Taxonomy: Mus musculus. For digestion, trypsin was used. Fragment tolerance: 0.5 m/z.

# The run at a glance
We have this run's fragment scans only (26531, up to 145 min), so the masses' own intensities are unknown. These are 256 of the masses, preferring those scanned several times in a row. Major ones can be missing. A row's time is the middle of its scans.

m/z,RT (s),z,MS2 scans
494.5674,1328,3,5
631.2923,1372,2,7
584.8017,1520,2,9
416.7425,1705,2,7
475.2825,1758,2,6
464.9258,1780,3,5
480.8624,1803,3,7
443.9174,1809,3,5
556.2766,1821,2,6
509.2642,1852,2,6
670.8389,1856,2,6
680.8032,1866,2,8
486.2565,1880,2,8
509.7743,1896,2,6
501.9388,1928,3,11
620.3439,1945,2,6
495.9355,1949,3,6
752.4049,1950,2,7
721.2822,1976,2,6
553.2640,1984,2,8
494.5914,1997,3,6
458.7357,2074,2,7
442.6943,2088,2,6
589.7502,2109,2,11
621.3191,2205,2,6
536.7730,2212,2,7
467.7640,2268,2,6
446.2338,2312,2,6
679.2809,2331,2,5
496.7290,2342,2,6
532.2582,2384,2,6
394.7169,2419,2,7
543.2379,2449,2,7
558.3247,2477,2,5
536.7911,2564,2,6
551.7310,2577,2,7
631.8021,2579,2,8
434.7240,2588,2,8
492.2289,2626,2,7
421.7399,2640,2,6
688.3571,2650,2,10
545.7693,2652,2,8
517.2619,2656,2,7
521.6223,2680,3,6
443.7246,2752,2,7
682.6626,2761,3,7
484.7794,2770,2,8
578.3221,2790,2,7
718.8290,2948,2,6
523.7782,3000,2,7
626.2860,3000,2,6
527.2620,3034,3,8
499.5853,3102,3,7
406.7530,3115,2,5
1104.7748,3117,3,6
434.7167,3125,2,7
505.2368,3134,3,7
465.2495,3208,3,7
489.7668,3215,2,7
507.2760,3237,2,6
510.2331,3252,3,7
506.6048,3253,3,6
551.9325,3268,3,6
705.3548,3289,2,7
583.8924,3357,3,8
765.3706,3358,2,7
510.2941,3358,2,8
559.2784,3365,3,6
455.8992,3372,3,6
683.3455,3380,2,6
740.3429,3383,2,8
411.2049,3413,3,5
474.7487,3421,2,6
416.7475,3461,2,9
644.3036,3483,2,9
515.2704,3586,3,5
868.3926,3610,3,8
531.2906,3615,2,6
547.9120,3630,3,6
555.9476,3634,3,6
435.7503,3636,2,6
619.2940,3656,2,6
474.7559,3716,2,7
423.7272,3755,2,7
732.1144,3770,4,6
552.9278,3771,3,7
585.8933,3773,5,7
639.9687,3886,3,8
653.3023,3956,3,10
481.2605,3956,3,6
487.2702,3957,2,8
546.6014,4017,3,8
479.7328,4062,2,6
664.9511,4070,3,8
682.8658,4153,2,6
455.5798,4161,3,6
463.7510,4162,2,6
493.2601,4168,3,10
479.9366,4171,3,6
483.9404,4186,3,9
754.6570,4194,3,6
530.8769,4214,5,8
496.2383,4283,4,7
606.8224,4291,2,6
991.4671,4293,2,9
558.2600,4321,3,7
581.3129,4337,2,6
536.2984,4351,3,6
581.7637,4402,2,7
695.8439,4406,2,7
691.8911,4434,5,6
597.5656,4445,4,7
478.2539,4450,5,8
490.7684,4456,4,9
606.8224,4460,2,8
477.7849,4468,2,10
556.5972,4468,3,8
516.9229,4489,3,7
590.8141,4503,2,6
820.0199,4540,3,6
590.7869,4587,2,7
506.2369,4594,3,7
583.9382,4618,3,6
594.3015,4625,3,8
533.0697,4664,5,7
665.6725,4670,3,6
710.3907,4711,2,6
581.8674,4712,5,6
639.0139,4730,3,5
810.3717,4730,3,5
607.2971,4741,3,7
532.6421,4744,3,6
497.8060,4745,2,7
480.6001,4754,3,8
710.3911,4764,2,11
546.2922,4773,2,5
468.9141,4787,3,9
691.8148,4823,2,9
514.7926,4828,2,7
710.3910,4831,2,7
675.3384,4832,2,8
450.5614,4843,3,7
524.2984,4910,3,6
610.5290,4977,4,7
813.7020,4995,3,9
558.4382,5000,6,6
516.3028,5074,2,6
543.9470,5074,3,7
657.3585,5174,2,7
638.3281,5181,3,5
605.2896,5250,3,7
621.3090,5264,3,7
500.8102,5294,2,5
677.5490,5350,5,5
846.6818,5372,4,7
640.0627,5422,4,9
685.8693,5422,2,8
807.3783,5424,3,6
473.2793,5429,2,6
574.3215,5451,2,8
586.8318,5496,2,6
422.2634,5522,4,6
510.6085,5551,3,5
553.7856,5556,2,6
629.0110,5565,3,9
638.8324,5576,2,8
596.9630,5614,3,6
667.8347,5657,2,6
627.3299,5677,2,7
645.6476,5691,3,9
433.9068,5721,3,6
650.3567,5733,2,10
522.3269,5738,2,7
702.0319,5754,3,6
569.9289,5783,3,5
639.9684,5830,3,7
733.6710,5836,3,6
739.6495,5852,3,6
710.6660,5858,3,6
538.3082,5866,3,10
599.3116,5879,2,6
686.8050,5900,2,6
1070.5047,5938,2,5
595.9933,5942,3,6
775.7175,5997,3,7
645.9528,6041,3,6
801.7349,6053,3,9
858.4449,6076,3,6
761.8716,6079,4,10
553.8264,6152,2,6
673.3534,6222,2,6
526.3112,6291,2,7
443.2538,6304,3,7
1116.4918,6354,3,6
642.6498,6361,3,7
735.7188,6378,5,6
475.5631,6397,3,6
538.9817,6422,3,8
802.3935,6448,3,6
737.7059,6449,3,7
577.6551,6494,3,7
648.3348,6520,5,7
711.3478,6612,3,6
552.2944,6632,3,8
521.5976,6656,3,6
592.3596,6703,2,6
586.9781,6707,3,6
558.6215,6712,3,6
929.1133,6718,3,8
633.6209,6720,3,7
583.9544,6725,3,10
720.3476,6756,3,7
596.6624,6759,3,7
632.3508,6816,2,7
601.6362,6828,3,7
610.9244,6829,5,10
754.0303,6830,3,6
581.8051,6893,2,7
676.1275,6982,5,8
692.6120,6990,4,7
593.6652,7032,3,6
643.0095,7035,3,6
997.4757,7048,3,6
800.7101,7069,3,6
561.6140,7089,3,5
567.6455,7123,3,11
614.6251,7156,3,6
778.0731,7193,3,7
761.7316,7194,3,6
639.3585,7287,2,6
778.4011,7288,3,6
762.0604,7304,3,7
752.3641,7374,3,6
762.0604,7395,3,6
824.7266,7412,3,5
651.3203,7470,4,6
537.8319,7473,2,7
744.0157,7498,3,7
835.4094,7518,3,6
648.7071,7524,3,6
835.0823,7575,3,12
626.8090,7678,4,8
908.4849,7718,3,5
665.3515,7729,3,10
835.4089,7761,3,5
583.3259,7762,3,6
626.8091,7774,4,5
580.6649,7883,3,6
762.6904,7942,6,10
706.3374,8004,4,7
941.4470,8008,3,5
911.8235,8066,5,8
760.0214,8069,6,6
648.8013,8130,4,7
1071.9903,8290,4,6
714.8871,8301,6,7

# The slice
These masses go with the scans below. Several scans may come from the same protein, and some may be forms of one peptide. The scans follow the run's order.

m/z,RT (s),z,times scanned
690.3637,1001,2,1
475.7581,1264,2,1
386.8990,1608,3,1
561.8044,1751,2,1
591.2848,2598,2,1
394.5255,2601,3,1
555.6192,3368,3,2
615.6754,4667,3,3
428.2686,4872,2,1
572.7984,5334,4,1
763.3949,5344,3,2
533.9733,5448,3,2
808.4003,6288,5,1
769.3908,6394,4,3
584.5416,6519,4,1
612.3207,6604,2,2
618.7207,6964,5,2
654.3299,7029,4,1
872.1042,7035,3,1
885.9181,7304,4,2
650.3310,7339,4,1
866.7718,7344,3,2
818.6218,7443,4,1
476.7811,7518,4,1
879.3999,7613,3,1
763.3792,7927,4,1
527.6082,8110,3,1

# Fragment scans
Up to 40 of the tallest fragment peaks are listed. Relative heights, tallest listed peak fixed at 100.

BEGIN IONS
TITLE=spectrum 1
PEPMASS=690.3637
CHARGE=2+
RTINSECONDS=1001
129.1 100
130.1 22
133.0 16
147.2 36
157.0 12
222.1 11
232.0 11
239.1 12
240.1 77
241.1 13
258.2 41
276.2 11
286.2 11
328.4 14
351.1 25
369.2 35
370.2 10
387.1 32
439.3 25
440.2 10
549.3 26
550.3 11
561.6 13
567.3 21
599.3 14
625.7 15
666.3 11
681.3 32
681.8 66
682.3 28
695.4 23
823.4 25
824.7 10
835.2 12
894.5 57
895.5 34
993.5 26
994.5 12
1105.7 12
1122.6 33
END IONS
Best hit: EKEVAQKQYEK
Reliability: 0.99
From: Inter-alpha-trypsin inhibitor heavy chain H3 (Itih3, Q61704)
Ions assigned:
129.1	y1-H2O
147.2	y1
240.1	b2-H2O
258.2	b2
276.2	y2
369.2	b3-H2O
387.1	b3
439.3	y3
440.2	y3 iso1
549.3	y4-H2O
567.3	y4
681.8	parent-H2O++
695.4	y5
823.4	y6
894.5	y7
895.5	y7 iso1
993.5	y8
994.5	y8 iso1
1122.6	y9

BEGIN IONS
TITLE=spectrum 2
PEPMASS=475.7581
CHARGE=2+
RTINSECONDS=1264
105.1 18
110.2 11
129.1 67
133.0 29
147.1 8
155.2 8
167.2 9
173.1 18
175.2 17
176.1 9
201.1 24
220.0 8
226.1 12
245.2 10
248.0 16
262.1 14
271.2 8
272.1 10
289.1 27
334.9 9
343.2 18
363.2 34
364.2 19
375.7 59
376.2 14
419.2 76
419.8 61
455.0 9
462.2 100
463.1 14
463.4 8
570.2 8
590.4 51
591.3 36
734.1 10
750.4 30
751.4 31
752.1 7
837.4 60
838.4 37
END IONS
Best hit: ISC[+57.0215]KVTSR
Reliability: 0.99
From: Inter-alpha-trypsin inhibitor heavy chain H3 (Itih3, Q61704)
Ions assigned:
173.1	a2
175.2	y1
201.1	b2
245.2	y2-NH3 or b4++
262.1	y2
343.2	b3-H2O
363.2	y3
375.7	y6++
419.2	y7++
462.2	y4
463.1	y4 iso1
570.2	b5-H2O
590.4	y5
750.4	y6
837.4	y7
838.4	y7 iso1

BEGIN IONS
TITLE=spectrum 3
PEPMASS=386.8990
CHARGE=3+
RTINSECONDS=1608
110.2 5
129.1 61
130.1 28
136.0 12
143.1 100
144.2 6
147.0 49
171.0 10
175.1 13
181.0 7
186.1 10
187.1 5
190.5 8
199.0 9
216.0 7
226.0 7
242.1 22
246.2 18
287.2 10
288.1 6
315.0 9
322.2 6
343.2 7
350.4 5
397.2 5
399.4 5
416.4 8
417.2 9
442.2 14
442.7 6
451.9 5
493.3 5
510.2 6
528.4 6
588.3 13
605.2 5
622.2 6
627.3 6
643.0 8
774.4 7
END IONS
Best hit: AVSQGKTAGLVK
Reliability: 0.90
From: Inter-alpha-trypsin inhibitor heavy chain H3 (Itih3, Q61704)
Ions assigned:
129.1	y1-H2O
143.1	a2
147.0	y1
171.0	b2
246.2	y2
442.2	y9-H2O++
588.3	y6

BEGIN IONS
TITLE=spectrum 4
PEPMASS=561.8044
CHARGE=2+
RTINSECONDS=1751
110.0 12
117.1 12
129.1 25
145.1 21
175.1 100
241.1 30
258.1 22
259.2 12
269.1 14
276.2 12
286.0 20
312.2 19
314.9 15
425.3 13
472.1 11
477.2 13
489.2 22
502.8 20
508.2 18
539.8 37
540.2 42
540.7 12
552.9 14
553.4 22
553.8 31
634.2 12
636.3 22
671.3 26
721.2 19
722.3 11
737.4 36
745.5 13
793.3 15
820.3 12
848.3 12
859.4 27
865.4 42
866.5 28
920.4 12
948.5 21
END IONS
Best hit: TRQTFSVQR
Reliability: 0.99
From: Neutrophil elastase (Elane, Q3UP87)
Ions assigned:
175.1	y1
241.1	b2-NH3
258.1	b2
489.2	y4
552.9	parent-H2O++
553.8	parent-NH3++
634.2	b5
636.3	y5
721.2	b6
722.3	b6 iso1
737.4	y6
820.3	b7
865.4	y7
866.5	y7 iso1
920.4	a8
948.5	b8

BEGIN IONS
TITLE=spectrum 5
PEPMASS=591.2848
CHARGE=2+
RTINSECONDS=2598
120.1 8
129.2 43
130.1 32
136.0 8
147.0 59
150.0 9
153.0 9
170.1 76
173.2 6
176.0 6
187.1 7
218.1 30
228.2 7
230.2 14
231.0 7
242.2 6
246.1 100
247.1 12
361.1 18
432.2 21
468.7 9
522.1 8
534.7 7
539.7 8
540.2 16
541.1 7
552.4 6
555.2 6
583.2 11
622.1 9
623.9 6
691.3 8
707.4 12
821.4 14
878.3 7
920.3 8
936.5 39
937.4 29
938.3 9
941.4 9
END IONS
Best hit: NMDNFKADVK
Reliability: 0.99
From: Inter-alpha-trypsin inhibitor heavy chain H3 (Itih3, Q61704)
Ions assigned:
120.1	immonium F
129.2	y1-H2O
147.0	y1
218.1	a2
246.1	y2
361.1	b3
432.2	y4
468.7	y8++ or b8++
534.7	y9++
622.1	b5
707.4	y6
821.4	y7
936.5	y8
937.4	y8 iso1

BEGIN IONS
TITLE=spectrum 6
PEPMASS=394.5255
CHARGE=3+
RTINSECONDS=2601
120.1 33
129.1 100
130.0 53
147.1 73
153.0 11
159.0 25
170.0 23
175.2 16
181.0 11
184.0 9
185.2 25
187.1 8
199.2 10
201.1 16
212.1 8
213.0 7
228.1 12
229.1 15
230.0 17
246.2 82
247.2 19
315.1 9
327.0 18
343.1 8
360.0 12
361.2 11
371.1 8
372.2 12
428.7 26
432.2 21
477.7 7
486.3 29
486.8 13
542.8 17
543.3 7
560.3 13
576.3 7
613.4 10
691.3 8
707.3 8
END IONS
The same neutral mass as scan 5, in a different charge state and at about the same time. Shared peaks include that scan's y1, y2, y4 and y6.
Best hit: NMDNFKADVK
Reliability: 0.99
From: Inter-alpha-trypsin inhibitor heavy chain H3 (Itih3, Q61704)
Ions assigned:
120.1	immonium F
129.1	y1-H2O
147.1	y1
228.1	b2-H2O or y2-H2O
229.1	b2-NH3 or y2-NH3
246.2	y2
343.1	b3-H2O
432.2	y4
543.3	y5-NH3
560.3	y5
707.3	y6

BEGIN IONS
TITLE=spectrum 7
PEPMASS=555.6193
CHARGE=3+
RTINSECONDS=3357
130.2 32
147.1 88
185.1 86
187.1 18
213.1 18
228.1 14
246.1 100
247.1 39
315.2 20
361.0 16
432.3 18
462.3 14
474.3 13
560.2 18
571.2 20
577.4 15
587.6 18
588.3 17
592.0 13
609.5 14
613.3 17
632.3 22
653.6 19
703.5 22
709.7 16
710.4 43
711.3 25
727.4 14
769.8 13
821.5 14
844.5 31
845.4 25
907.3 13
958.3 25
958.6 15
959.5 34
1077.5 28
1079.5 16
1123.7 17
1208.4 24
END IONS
Compared with scan 5, this peptide measures about 483.28 Da heavier. Recurring here: that scan's y1, y2, y4 and y7. Shifted by that mass: scan 5's b3 to 844.5 (b7 here).
Best hit: LVDRNMDNFKADVK
Reliability: 0.99
From: Inter-alpha-trypsin inhibitor heavy chain H3 (Itih3, Q61704)
Ions assigned:
147.1	y1
185.1	a2
213.1	b2
228.1	y2-H2O
246.1	y2
361.0	y3
432.3	y4
474.3	b12+++
560.2	y5
710.4	b12++
821.5	y7
844.5	b7
958.3	b8

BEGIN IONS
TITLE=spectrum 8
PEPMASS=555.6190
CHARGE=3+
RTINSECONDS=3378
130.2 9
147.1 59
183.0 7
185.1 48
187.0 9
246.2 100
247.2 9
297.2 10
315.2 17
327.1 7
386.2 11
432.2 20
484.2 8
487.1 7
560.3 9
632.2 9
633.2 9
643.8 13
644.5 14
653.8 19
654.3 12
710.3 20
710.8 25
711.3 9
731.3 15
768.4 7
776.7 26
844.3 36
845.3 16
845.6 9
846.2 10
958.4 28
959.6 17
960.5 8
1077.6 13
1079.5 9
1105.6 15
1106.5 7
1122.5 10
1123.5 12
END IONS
Same precursor as scan 7 and at about the same time. Shared peaks include scan 7's b7, b8, b12++, y1, y2, y4 and y5.
Best hit: LVDRNMDNFKADVK
Reliability: 0.99
From: Inter-alpha-trypsin inhibitor heavy chain H3 (Itih3, Q61704)
Ions assigned:
130.2	y1-NH3
147.1	y1
185.1	a2
246.2	y2
432.2	y4
484.2	b4
560.3	y5
643.8	b11-H2O++
710.8	b12++
776.7	y13++
844.3	b7
845.3	b7 iso1
958.4	b8
959.6	b8 iso1
1105.6	b9
1106.5	b9 iso1

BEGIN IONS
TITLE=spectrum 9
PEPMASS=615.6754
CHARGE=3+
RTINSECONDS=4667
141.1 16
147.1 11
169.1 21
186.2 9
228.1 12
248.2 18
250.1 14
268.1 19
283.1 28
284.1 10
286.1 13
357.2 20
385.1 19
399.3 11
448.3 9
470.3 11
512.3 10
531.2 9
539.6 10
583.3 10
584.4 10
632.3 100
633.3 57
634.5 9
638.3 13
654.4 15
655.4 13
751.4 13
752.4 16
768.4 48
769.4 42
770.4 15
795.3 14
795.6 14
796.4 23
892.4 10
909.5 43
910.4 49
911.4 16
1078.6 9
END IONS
Best hit: VKELLANPANYPSTVTK
Reliability: 0.99
From: Resistin-like alpha (Retnla, Q9EP95)
Ions assigned:
147.1	y1
228.1	b2
248.2	y2
268.1	y5++
357.2	b3
448.3	y4
470.3	b4
539.6	y10++
583.3	b5
632.3	y6
654.4	b6
751.4	b7-NH3
768.4	b7
892.4	y8-NH3
909.5	y8

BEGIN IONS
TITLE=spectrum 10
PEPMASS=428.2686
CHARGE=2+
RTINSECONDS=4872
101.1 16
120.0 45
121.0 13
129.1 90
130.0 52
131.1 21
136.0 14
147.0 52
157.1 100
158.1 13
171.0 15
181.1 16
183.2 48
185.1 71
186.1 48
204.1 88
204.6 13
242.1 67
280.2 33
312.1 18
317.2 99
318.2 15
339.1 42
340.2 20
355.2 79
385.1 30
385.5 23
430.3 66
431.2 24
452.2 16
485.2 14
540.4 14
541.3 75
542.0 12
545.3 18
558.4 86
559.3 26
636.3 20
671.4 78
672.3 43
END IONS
Best hit: SPLQLLGK
Reliability: 0.99
From: Inter-alpha-trypsin inhibitor heavy chain H3 (Itih3, Q61704)
Ions assigned:
129.1	y1-H2O
147.0	y1
157.1	a2
185.1	b2
204.1	y2
280.2	b3-H2O or y5++
317.2	y3
430.3	y4
431.2	y4 iso1
558.4	y5
559.3	y5 iso1
671.4	y6
672.3	y6 iso1

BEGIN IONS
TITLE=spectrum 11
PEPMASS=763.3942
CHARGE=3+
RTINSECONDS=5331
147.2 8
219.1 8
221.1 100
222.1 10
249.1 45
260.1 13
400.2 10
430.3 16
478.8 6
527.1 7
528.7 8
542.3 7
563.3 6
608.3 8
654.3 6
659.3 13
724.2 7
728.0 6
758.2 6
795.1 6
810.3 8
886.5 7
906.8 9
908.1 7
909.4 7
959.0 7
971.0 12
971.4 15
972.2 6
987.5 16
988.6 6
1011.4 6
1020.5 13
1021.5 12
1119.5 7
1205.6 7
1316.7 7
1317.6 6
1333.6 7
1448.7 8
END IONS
Best hit: TFVKNIHDQSMTNINDGLLK
Reliability: 0.99
From: Inter-alpha-trypsin inhibitor heavy chain H3 (Itih3, Q61704)
Ions assigned:
147.2	y1
221.1	a2
249.1	b2
260.1	y2
430.3	y4
542.3	b9++
659.3	y6
886.5	y8
906.8	y16++
971.4	y17++
987.5	y9
988.6	y9 iso1
1011.4	y18-H2O++
1020.5	y18++
1205.6	y11
1316.7	y12-NH3
1317.6	y12-NH3 iso1
1333.6	y12
1448.7	y13

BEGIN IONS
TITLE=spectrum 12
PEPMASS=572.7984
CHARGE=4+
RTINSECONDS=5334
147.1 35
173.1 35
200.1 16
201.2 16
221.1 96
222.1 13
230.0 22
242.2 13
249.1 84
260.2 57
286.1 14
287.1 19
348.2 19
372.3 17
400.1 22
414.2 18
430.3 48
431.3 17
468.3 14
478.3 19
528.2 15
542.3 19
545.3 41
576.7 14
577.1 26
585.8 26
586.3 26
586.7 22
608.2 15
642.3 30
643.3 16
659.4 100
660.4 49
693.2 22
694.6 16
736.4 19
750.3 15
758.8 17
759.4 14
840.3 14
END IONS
The same neutral mass as scan 11, at another charge and at about the same time. Recurring here: that scan's b2, b9++, y1, y2, y4 and y6.
Best hit: TFVKNIHDQSMTNINDGLLK
Reliability: 0.99
From: Inter-alpha-trypsin inhibitor heavy chain H3 (Itih3, Q61704)
Ions assigned:
147.1	y1
221.1	a2
242.2	y2-H2O
249.1	b2
260.2	y2
348.2	b3
430.3	y4
431.3	y4 iso1
478.3	b8++
542.3	b9++
545.3	y5
585.8	b10++
642.3	y6-NH3 or b11-H2O++
659.4	y6
660.4	y6 iso1
758.8	b13++
840.3	b7

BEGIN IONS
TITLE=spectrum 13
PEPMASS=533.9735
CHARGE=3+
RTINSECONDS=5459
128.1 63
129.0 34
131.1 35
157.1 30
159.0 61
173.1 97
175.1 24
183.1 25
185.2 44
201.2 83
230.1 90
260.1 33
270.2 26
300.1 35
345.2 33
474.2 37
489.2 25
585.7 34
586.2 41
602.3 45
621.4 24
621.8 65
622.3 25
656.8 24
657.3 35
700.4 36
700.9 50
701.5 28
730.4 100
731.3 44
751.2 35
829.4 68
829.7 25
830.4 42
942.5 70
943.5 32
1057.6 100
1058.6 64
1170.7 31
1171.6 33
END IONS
Best hit: VTSAALDLVKQEGLR
Reliability: 0.99
From: Phospholipid transfer protein (Pltp, P55065)
Ions assigned:
157.1	y1-H2O
173.1	a2 or y3++
175.1	y1
183.1	b2-H2O
201.2	b2
260.1	a3
270.2	y2-H2O or b3-H2O
345.2	y3
474.2	y4
586.2	y10++
602.3	y5
621.8	y11++
656.8	y12++ or b13++
700.4	y13++
730.4	y6
731.3	y6 iso1
751.2	y14++
829.4	y7
942.5	y8
943.5	y8 iso1
1057.6	y9
1058.6	y9 iso1
1170.7	y10

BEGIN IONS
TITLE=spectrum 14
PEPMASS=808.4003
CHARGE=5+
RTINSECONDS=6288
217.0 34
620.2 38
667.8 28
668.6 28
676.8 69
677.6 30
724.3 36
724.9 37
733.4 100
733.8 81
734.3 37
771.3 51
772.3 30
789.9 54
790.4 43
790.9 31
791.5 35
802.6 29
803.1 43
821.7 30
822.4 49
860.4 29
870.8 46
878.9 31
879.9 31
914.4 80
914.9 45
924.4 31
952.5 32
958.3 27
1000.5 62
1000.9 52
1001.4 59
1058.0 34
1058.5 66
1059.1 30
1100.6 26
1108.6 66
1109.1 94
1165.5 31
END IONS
Best hit: EDHTVPERSTSIIIMLTDGDANTGESRPEKIQENVR
Reliability: 0.90
From: Inter-alpha-trypsin inhibitor heavy chain H3 (Itih3, Q61704)
Ions assigned:
217.0	a2
620.2	b11++
667.8	y18+++ or b12-H2O++
676.8	b12++
733.4	b13++
789.9	b14++
821.7	y14++
924.4	b26+++
1000.5	y18++
1058.5	y19++
1108.6	y20++
1165.5	y21++

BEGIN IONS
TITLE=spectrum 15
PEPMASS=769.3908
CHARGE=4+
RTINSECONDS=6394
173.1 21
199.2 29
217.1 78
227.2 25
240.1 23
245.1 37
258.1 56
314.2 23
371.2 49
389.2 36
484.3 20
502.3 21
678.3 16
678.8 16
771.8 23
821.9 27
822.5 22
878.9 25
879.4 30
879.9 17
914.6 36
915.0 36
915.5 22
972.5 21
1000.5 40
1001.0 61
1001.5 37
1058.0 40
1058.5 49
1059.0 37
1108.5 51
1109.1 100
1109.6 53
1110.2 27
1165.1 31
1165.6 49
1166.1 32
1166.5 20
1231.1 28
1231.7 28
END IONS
Relative to scan 14, the neutral mass is about 963.43 Da lighter. Shared peaks include that scan's y14++, y18++, y19++, y20++ and y21++.
Best hit: STSIIIMLTDGDANTGESRPEKIQENVR
Reliability: 0.90
From: Inter-alpha-trypsin inhibitor heavy chain H3 (Itih3, Q61704)
Ions assigned:
258.1	b3-H2O
371.2	b4-H2O or y3-NH3
389.2	b4
484.3	b5-H2O
502.3	b5
678.8	y11++
821.9	y14++
879.4	y15++
914.6	y16++
1000.5	y18++
1058.0	y19++
1108.5	y20++
1165.1	y21++
1231.1	y22++

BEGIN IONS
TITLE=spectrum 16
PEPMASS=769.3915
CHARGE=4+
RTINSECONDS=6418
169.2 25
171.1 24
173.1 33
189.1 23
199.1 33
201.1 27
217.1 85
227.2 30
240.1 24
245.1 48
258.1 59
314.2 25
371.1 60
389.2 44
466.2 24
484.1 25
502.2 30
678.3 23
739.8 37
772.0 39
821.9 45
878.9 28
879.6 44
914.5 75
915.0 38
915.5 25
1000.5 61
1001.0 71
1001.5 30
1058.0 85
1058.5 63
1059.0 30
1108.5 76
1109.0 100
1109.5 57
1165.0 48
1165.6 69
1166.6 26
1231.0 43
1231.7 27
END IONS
Same precursor as scan 15 and at about the same time. Recurring here: that scan's b5, y14++, y16++, y18++, y19++, y20++, y21++ and y22++.
Best hit: STSIIIMLTDGDANTGESRPEKIQENVR
Reliability: 0.90
From: Inter-alpha-trypsin inhibitor heavy chain H3 (Itih3, Q61704)
Ions assigned:
171.1	b2-H2O
189.1	b2
258.1	b3-H2O
389.2	b4
484.1	b5-H2O
502.2	b5
678.3	y11++
821.9	y14++
878.9	y15++
914.5	y16++
1001.0	y18++
1058.0	y19++
1109.0	y20++
1165.6	y21++
1231.0	y22++

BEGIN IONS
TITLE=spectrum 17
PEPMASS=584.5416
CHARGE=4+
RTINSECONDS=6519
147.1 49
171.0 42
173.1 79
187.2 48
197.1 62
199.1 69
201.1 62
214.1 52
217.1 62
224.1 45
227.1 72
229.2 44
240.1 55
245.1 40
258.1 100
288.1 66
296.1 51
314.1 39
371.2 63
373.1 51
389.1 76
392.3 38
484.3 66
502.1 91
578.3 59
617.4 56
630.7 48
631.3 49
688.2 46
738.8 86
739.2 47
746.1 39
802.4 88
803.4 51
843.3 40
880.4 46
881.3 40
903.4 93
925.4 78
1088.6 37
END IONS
Compared with scan 15, this peptide measures about 739.40 Da lighter. Recurring here: scan 15's b4 and b5. Moved by the same mass, divided by the ion's charge: that scan's y18++ to 630.7 (y12++ here), y19++ to 688.2 (y13++ here), y20++ to 738.8 (y14++ here).
Best hit: STSIIIMLTDGDANTGESRPEK
Reliability: 0.99
From: Inter-alpha-trypsin inhibitor heavy chain H3 (Itih3, Q61704)
Ions assigned:
147.1	y1
171.0	b2-H2O
187.2	y3++
258.1	b3-H2O or y2-H2O
371.2	b4-H2O
373.1	y3
389.1	b4
484.3	b5-H2O
502.1	b5
630.7	y12++
688.2	y13++
738.8	y14++
802.4	y7
803.4	y7 iso1
903.4	y8
1088.6	y10

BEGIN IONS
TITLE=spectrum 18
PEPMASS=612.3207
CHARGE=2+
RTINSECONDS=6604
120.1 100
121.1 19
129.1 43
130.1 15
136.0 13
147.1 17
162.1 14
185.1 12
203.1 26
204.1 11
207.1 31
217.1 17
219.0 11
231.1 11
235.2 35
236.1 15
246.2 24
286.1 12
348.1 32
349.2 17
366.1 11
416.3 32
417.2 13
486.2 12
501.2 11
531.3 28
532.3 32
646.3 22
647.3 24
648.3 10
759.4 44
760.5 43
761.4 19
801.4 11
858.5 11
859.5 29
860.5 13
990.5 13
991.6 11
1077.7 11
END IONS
Best hit: unidentified

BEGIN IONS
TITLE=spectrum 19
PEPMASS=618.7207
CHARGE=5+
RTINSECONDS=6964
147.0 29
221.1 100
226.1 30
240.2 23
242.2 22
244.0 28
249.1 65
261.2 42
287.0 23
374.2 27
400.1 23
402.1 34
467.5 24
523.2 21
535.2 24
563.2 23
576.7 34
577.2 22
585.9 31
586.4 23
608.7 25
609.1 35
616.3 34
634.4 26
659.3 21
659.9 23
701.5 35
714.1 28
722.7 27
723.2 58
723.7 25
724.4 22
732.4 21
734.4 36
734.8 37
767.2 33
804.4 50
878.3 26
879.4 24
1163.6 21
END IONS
Relative to scan 12, the neutral mass is about 801.40 Da heavier. The peaks in common include that scan's b2, b10++ and y1.
Best hit: TFVKNIHDQSM[+15.9949]TNINDGLLKGIEMLNK
Reliability: 0.90
From: Inter-alpha-trypsin inhibitor heavy chain H3 (Itih3, Q61704)
Ions assigned:
147.0	y1
221.1	a2
249.1	b2
261.2	y2
374.2	y3
523.2	y9++
585.9	b10++
616.3	y5-H2O
634.4	y5
659.3	b11++
714.1	y13-H2O++ or b19-H2O+++
723.2	y13++
767.2	b13++
804.4	y7
1163.6	b21-NH3++ or b21-H2O++

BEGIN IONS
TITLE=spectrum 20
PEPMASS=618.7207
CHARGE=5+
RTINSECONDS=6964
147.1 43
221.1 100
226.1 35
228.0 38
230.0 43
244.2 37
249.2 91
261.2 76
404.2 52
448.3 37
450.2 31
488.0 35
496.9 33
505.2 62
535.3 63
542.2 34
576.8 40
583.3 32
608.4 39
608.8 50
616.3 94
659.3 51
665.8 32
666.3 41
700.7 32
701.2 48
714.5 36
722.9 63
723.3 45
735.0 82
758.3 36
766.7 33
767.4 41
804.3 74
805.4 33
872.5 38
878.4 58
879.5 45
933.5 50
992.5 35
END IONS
Same precursor as scan 19 and at about the same time. Shared peaks include that scan's b2, b11++, y1, y2, y7 and y13++.
Best hit: TFVKNIHDQSM[+15.9949]TNINDGLLKGIEMLNK
Reliability: 0.90
From: Inter-alpha-trypsin inhibitor heavy chain H3 (Itih3, Q61704)
Ions assigned:
147.1	y1
221.1	a2
249.2	b2
261.2	y2
505.2	y4
542.2	b9++
659.3	b11++
722.9	y13++
766.7	b13++
804.3	y7
805.4	y7 iso1

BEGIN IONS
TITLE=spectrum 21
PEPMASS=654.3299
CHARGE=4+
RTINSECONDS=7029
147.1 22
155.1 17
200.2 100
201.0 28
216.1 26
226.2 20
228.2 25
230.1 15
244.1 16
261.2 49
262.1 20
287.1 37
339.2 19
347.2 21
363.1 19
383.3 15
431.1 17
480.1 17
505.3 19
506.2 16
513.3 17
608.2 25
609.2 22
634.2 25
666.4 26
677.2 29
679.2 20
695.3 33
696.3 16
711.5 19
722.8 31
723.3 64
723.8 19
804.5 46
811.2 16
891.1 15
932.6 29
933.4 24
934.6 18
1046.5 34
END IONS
Against scan 19, this peptide measures about 475.28 Da lighter. Recurring here: scan 19's y1, y2, y7 and y13++.
Best hit: NIHDQSM[+15.9949]TNINDGLLKGIEMLNK
Reliability: 0.99
From: Inter-alpha-trypsin inhibitor heavy chain H3 (Itih3, Q61704)
Ions assigned:
147.1	y1
200.2	a2
228.2	b2
244.1	y2-NH3
261.2	y2
347.2	b3-H2O
480.1	b4
505.3	y4
608.2	b5 or y11++
666.4	y12++
695.3	b6
696.3	b6 iso1
723.3	y13++
804.5	y7
932.6	y8
1046.5	b19-H2O++

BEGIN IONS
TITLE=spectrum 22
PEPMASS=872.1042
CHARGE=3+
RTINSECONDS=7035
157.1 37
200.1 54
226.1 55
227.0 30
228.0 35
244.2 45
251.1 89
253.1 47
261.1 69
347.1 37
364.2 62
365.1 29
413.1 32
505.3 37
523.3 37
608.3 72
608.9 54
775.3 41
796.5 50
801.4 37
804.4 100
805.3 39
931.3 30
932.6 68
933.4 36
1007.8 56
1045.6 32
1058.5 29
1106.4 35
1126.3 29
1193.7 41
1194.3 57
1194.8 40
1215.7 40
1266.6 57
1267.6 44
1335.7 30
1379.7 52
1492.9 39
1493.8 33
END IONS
The same neutral mass as scan 21, in a different charge state and at about the same time. Recurring here: scan 21's b2, y2, y4, y7 and y8.
Best hit: NIHDQSM[+15.9949]TNINDGLLKGIEMLNK
Reliability: 0.90
From: Inter-alpha-trypsin inhibitor heavy chain H3 (Itih3, Q61704)
Ions assigned:
200.1	a2
228.0	b2
261.1	y2
347.1	b3-H2O
505.3	y4
523.3	y9++
608.3	b5 or y11++
796.5	y21+++
804.4	y7
805.3	y7 iso1
932.6	y8
933.4	y8 iso1
1045.6	y9
1194.3	y21++
1215.7	y11

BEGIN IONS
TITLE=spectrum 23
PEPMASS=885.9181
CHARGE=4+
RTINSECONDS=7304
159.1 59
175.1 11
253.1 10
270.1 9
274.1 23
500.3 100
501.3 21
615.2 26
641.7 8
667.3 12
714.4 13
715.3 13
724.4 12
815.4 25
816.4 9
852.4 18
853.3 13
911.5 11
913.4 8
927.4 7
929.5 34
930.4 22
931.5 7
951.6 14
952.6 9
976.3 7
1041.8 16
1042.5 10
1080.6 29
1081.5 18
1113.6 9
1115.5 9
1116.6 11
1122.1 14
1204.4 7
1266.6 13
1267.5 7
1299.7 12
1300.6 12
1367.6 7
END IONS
Best hit: IRNPWGQVEWTGKWNDNC[+57.0215]PSWNTVDPEVR
Reliability: 0.99
From: Calpain-2 catalytic subunit (Capn2, O08529)
Ions assigned:
159.1	immonium W
175.1	y1
253.1	b2-NH3
270.1	b2
274.1	y2
500.3	y4
501.3	y4 iso1
615.2	y5
667.3	b5
714.4	y6
724.4	b6
815.4	y7
816.4	y7 iso1
852.4	b7
853.3	b7 iso1
927.4	b15++
929.5	y8
930.4	y8 iso1
951.6	b8
952.6	b8 iso1
1041.8	b17++
1080.6	b9
1081.5	b9 iso1
1115.5	y9
1204.4	b20-H2O++
1266.6	b10
1267.5	b10 iso1
1299.7	y11
1300.6	y11 iso1
1367.6	b11

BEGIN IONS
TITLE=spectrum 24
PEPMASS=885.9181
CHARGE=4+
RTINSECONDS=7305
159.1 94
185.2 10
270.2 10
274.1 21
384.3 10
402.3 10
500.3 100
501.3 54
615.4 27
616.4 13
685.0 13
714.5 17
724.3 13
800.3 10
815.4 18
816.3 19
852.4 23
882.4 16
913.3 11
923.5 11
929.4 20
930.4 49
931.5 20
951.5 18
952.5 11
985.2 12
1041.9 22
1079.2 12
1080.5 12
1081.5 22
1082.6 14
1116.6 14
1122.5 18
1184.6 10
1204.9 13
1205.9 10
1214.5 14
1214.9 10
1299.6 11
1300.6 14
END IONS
The same precursor as scan 23 and at about the same time. The peaks in common include scan 23's b17++, y2, y4, y5, y6, y7, y8 and y11.
Best hit: IRNPWGQVEWTGKWNDNC[+57.0215]PSWNTVDPEVR
Reliability: 0.99
From: Calpain-2 catalytic subunit (Capn2, O08529)
Ions assigned:
159.1	immonium W
270.2	b2
274.1	y2
384.3	b3
500.3	y4
615.4	y5
616.4	y5 iso1
714.5	y6
724.3	b6
815.4	y7
852.4	b7
923.5	a8
929.4	y8
951.5	b8
952.5	b8 iso1
1041.9	b17++
1080.5	b9
1184.6	y10-H2O
1299.6	y11

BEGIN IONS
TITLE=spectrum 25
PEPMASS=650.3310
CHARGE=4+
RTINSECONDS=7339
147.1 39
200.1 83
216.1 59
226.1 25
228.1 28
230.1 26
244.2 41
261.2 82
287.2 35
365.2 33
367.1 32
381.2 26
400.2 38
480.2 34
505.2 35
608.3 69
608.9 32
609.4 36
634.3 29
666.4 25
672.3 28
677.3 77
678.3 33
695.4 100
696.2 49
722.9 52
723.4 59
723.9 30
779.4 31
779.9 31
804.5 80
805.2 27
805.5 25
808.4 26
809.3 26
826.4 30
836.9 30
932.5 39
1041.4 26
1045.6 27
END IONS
Against scan 21, this peptide measures about 16.00 Da lighter. The peaks in common include scan 21's b4, b6, y1, y2, y4, y7, y8 and y13++.
Best hit: NIHDQSMTNINDGLLKGIEMLNK
Reliability: 0.99
From: Inter-alpha-trypsin inhibitor heavy chain H3 (Itih3, Q61704)
Ions assigned:
147.1	y1
200.1	a2
228.1	b2
261.2	y2
365.2	b3
480.2	b4
505.2	y4
608.3	b5
634.3	y5
677.3	b6-H2O
678.3	b6-H2O iso1
695.4	b6
696.2	b6 iso1
722.9	y13++
779.4	y14++
804.5	y7
808.4	b7-H2O
826.4	b7
836.9	y15++
932.5	y8
1041.4	b9
1045.6	y9

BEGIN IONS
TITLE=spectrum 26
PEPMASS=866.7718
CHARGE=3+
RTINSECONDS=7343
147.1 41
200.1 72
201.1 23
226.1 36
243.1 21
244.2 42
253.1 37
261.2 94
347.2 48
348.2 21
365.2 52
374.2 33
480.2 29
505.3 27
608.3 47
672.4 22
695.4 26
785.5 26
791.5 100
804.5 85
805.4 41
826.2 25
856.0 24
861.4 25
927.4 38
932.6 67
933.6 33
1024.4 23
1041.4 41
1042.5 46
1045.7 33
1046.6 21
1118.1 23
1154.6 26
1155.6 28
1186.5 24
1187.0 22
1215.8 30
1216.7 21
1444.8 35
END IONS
The same neutral mass as scan 25, in a different charge state and at about the same time. Shared peaks include scan 25's b6, b9, y1, y2, y4, y7, y8 and y9.
Best hit: NIHDQSMTNINDGLLKGIEMLNK
Reliability: 0.99
From: Inter-alpha-trypsin inhibitor heavy chain H3 (Itih3, Q61704)
Ions assigned:
147.1	y1
200.1	a2
243.1	y2-H2O
253.1	y4++
261.2	y2
347.2	b3-H2O
365.2	b3
374.2	y3
480.2	b4
505.3	y4
608.3	b5
695.4	b6
785.5	y21-H2O+++ or y21-NH3+++
791.5	y21+++
804.5	y7
805.4	y7 iso1
927.4	b8
932.6	y8
933.6	y8 iso1
1024.4	b9-NH3
1041.4	b9
1045.7	y9
1046.6	y9 iso1
1118.1	y20++
1154.6	b10
1186.5	y21++
1215.8	y11
1216.7	y11 iso1
1444.8	y13

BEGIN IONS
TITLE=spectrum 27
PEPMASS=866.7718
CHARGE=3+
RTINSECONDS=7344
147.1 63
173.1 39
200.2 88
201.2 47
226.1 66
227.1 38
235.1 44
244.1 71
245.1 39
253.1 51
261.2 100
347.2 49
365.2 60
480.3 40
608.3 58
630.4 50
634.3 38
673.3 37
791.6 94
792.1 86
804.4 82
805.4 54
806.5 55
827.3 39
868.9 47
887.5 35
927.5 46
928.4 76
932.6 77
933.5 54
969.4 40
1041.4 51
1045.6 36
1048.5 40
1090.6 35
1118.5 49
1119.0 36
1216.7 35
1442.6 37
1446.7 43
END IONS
Same precursor as scan 26 and at about the same time. Shared peaks include that scan's b4, b8, b9, y1, y2, y7, y8 and y9.
Best hit: NIHDQSMTNINDGLLKGIEMLNK
Reliability: 0.99
From: Inter-alpha-trypsin inhibitor heavy chain H3 (Itih3, Q61704)
Ions assigned:
147.1	y1
200.2	a2
261.2	y2
347.2	b3-H2O
365.2	b3
480.3	b4
608.3	y11++ or b5
634.3	y5
804.4	y7
805.4	y7 iso1
887.5	y16++
927.5	b8
932.6	y8
933.5	y8 iso1
1041.4	b9
1045.6	y9

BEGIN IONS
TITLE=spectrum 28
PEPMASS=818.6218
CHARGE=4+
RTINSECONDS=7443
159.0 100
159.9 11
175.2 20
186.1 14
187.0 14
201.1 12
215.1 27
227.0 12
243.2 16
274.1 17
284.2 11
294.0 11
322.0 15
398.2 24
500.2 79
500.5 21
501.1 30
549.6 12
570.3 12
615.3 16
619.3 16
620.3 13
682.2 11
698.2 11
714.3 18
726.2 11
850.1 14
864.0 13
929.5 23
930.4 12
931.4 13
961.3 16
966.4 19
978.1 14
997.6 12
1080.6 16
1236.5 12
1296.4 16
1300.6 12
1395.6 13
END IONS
Against scan 23, this peptide measures about 269.19 Da lighter. Recurring here: that scan's y1, y2, y4, y5, y6 and y8. Shifted by that mass: scan 23's b5 to 398.2 (b3 here), b8 to 682.2 (b6 here), b10 to 997.6 (b8 here).
Best hit: NPWGQVEWTGKWNDNC[+57.0215]PSWNTVDPEVR
Reliability: 0.90
From: Calpain-2 catalytic subunit (Capn2, O08529)
Ions assigned:
159.0	immonium W
175.2	y1
274.1	y2
398.2	b3
500.2	y4
615.3	y5
682.2	b6
714.3	y6
850.1	b14++
929.5	y8
930.4	y8 iso1
978.1	b16-H2O++
997.6	b8
1080.6	b9-H2O

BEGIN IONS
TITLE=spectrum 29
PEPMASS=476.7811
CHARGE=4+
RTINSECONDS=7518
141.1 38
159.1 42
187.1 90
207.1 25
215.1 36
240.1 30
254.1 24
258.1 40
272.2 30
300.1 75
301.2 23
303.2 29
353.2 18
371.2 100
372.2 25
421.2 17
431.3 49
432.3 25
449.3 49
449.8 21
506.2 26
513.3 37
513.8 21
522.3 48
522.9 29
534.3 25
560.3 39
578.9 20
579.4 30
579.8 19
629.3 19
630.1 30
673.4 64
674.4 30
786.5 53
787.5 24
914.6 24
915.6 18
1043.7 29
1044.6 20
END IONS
Best hit: LWAYLTIEQLLEKRK
Reliability: 0.99
From: Inter-alpha-trypsin inhibitor heavy chain H3 (Itih3, Q61704)
Ions assigned:
159.1	immonium W
272.2	a2
300.1	b2
303.2	y2
353.2	b3-H2O
371.2	b3
372.2	b3 iso1
431.3	y3
522.3	y8++
534.3	b4
560.3	y4
578.9	y9++
629.3	b5-H2O or y10++
673.4	y5
674.4	y5 iso1
786.5	y6
787.5	y6 iso1
914.6	y7
1043.7	y8
1044.6	y8 iso1

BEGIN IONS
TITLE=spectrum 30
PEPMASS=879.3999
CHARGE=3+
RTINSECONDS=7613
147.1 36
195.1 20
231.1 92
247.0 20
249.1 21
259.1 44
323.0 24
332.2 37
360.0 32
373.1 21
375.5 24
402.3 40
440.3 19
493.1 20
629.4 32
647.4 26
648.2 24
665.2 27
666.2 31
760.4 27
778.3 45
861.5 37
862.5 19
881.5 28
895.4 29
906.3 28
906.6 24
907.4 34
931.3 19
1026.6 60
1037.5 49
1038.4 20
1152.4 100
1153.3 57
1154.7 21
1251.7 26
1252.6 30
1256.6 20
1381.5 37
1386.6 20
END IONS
Best hit: GHGALNDLTFTEEVDMEEMDAALK
Reliability: 0.99
From: Inter-alpha-trypsin inhibitor heavy chain H3 (Itih3, Q61704)
Ions assigned:
147.1	y1
195.1	b2
259.1	y5++
323.0	b4
402.3	y4
440.3	b9++
647.4	b7-H2O
665.2	b7
760.4	b8-H2O or y7-NH3
778.3	b8
906.3	y8
1026.6	b10
1037.5	y9
1038.4	y9 iso1
1152.4	y10
1153.3	y10 iso1
1251.7	y11
1256.6	b12

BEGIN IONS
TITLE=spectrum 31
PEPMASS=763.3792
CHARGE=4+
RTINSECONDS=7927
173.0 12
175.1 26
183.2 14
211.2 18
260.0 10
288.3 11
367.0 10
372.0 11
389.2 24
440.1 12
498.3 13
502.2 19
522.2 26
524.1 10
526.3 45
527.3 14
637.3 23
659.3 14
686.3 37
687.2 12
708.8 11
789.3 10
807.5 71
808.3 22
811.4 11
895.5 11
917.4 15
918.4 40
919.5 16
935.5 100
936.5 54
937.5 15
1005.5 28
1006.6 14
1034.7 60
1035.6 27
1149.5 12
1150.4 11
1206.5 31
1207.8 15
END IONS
Best hit: RQAGIC[+57.0215]FGDSGGPLVC[+57.0215]NNLVQGIDSFIR
Reliability: 0.99
From: Neutrophil elastase (Elane, Q3UP87)
Ions assigned:
175.1	y1
288.3	y2
498.3	a5
522.2	y4
526.3	b5
527.3	b5 iso1
637.3	y5
686.3	b6
687.2	b6 iso1
708.8	b14++
807.5	y7
808.3	y7 iso1
895.5	b17++
917.4	y8-H2O
935.5	y8
936.5	y8 iso1
1005.5	b9
1006.6	b9 iso1
1034.7	y9
1035.6	y9 iso1
1149.5	b11
1150.4	b11 iso1
1206.5	b12
1207.8	b23++

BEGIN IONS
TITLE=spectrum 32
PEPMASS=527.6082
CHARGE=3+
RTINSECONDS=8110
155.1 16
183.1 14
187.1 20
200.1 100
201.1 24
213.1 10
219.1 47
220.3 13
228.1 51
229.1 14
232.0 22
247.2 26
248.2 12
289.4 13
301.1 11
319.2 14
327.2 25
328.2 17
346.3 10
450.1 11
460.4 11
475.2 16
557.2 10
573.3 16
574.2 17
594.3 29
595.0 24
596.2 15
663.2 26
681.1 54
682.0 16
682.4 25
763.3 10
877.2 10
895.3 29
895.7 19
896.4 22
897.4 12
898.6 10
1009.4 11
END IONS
Best hit: NIVFVIDVSGSMSGR
Reliability: 0.99
From: Inter-alpha-trypsin inhibitor heavy chain H3 (Itih3, Q61704)
Ions assigned:
200.1	a2
228.1	b2
232.0	y2
301.1	y3-H2O
319.2	y3
327.2	b3
450.1	y4
573.3	b5
594.3	y6
681.1	y7
682.0	y7 iso1
895.3	y9

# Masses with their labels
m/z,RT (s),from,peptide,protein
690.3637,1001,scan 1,EKEVAQKQYEK,Itih3
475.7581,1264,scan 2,ISC[+57.0215]KVTSR,Itih3
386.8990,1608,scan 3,AVSQGKTAGLVK,Itih3
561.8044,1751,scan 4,TRQTFSVQR,Elane
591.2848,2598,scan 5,NMDNFKADVK,Itih3
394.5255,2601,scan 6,NMDNFKADVK,Itih3
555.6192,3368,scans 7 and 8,LVDRNMDNFKADVK,Itih3
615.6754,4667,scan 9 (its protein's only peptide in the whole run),VKELLANPANYPSTVTK,Retnla (rests on one peptide)
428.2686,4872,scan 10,SPLQLLGK,Itih3
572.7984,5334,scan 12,TFVKNIHDQSMTNINDGLLK,Itih3
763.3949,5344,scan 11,TFVKNIHDQSMTNINDGLLK,Itih3
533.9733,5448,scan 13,VTSAALDLVKQEGLR,Pltp
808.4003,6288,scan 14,EDHTVPERSTSIIIMLTDGDANTGESRPEKIQENVR,Itih3
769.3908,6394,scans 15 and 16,STSIIIMLTDGDANTGESRPEKIQENVR,Itih3
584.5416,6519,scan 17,STSIIIMLTDGDANTGESRPEK,Itih3
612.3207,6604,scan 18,unknown,-
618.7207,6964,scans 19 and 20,TFVKNIHDQSM[+15.9949]TNINDGLLKGIEMLNK,Itih3
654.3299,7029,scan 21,NIHDQSM[+15.9949]TNINDGLLKGIEMLNK,Itih3
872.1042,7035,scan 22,NIHDQSM[+15.9949]TNINDGLLKGIEMLNK,Itih3
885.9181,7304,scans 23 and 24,IRNPWGQVEWTGKWNDNC[+57.0215]PSWNTVDPEVR,Capn2
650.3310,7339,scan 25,NIHDQSMTNINDGLLKGIEMLNK,Itih3
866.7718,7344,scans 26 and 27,NIHDQSMTNINDGLLKGIEMLNK,Itih3
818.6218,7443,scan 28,NPWGQVEWTGKWNDNC[+57.0215]PSWNTVDPEVR,Capn2
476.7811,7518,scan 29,LWAYLTIEQLLEKRK,Itih3
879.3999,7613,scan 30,GHGALNDLTFTEEVDMEEMDAALK,Itih3
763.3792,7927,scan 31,RQAGIC[+57.0215]FGDSGGPLVC[+57.0215]NNLVQGIDSFIR,Elane
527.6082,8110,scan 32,NIVFVIDVSGSMSGR,Itih3

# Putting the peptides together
- Scans 1, 2, 3, 5, 6, 7, 8, 10, 11, 12, 14, 15, 16, 17, 19, 20, 21, 22, 25, 26, 27, 29, 30 and 32: 15 peptides of Inter-alpha-trypsin inhibitor heavy chain H3 (Itih3, Q61704). These scans cover residues 25-32, 50-57, 107-129, 284-298, 349-375, 378-413, 507-544 and 557-571 of its 889 residues.
- Scans 4 and 31: 2 peptides of Neutrophil elastase (Elane, Q3UP87). These scans cover residues 94-102 and 193-220 of its 265 residues.
- Scans 23, 24 and 28: 2 peptides of Calpain-2 catalytic subunit (Capn2, O08529). These scans cover residues 284-312 of its 700 residues.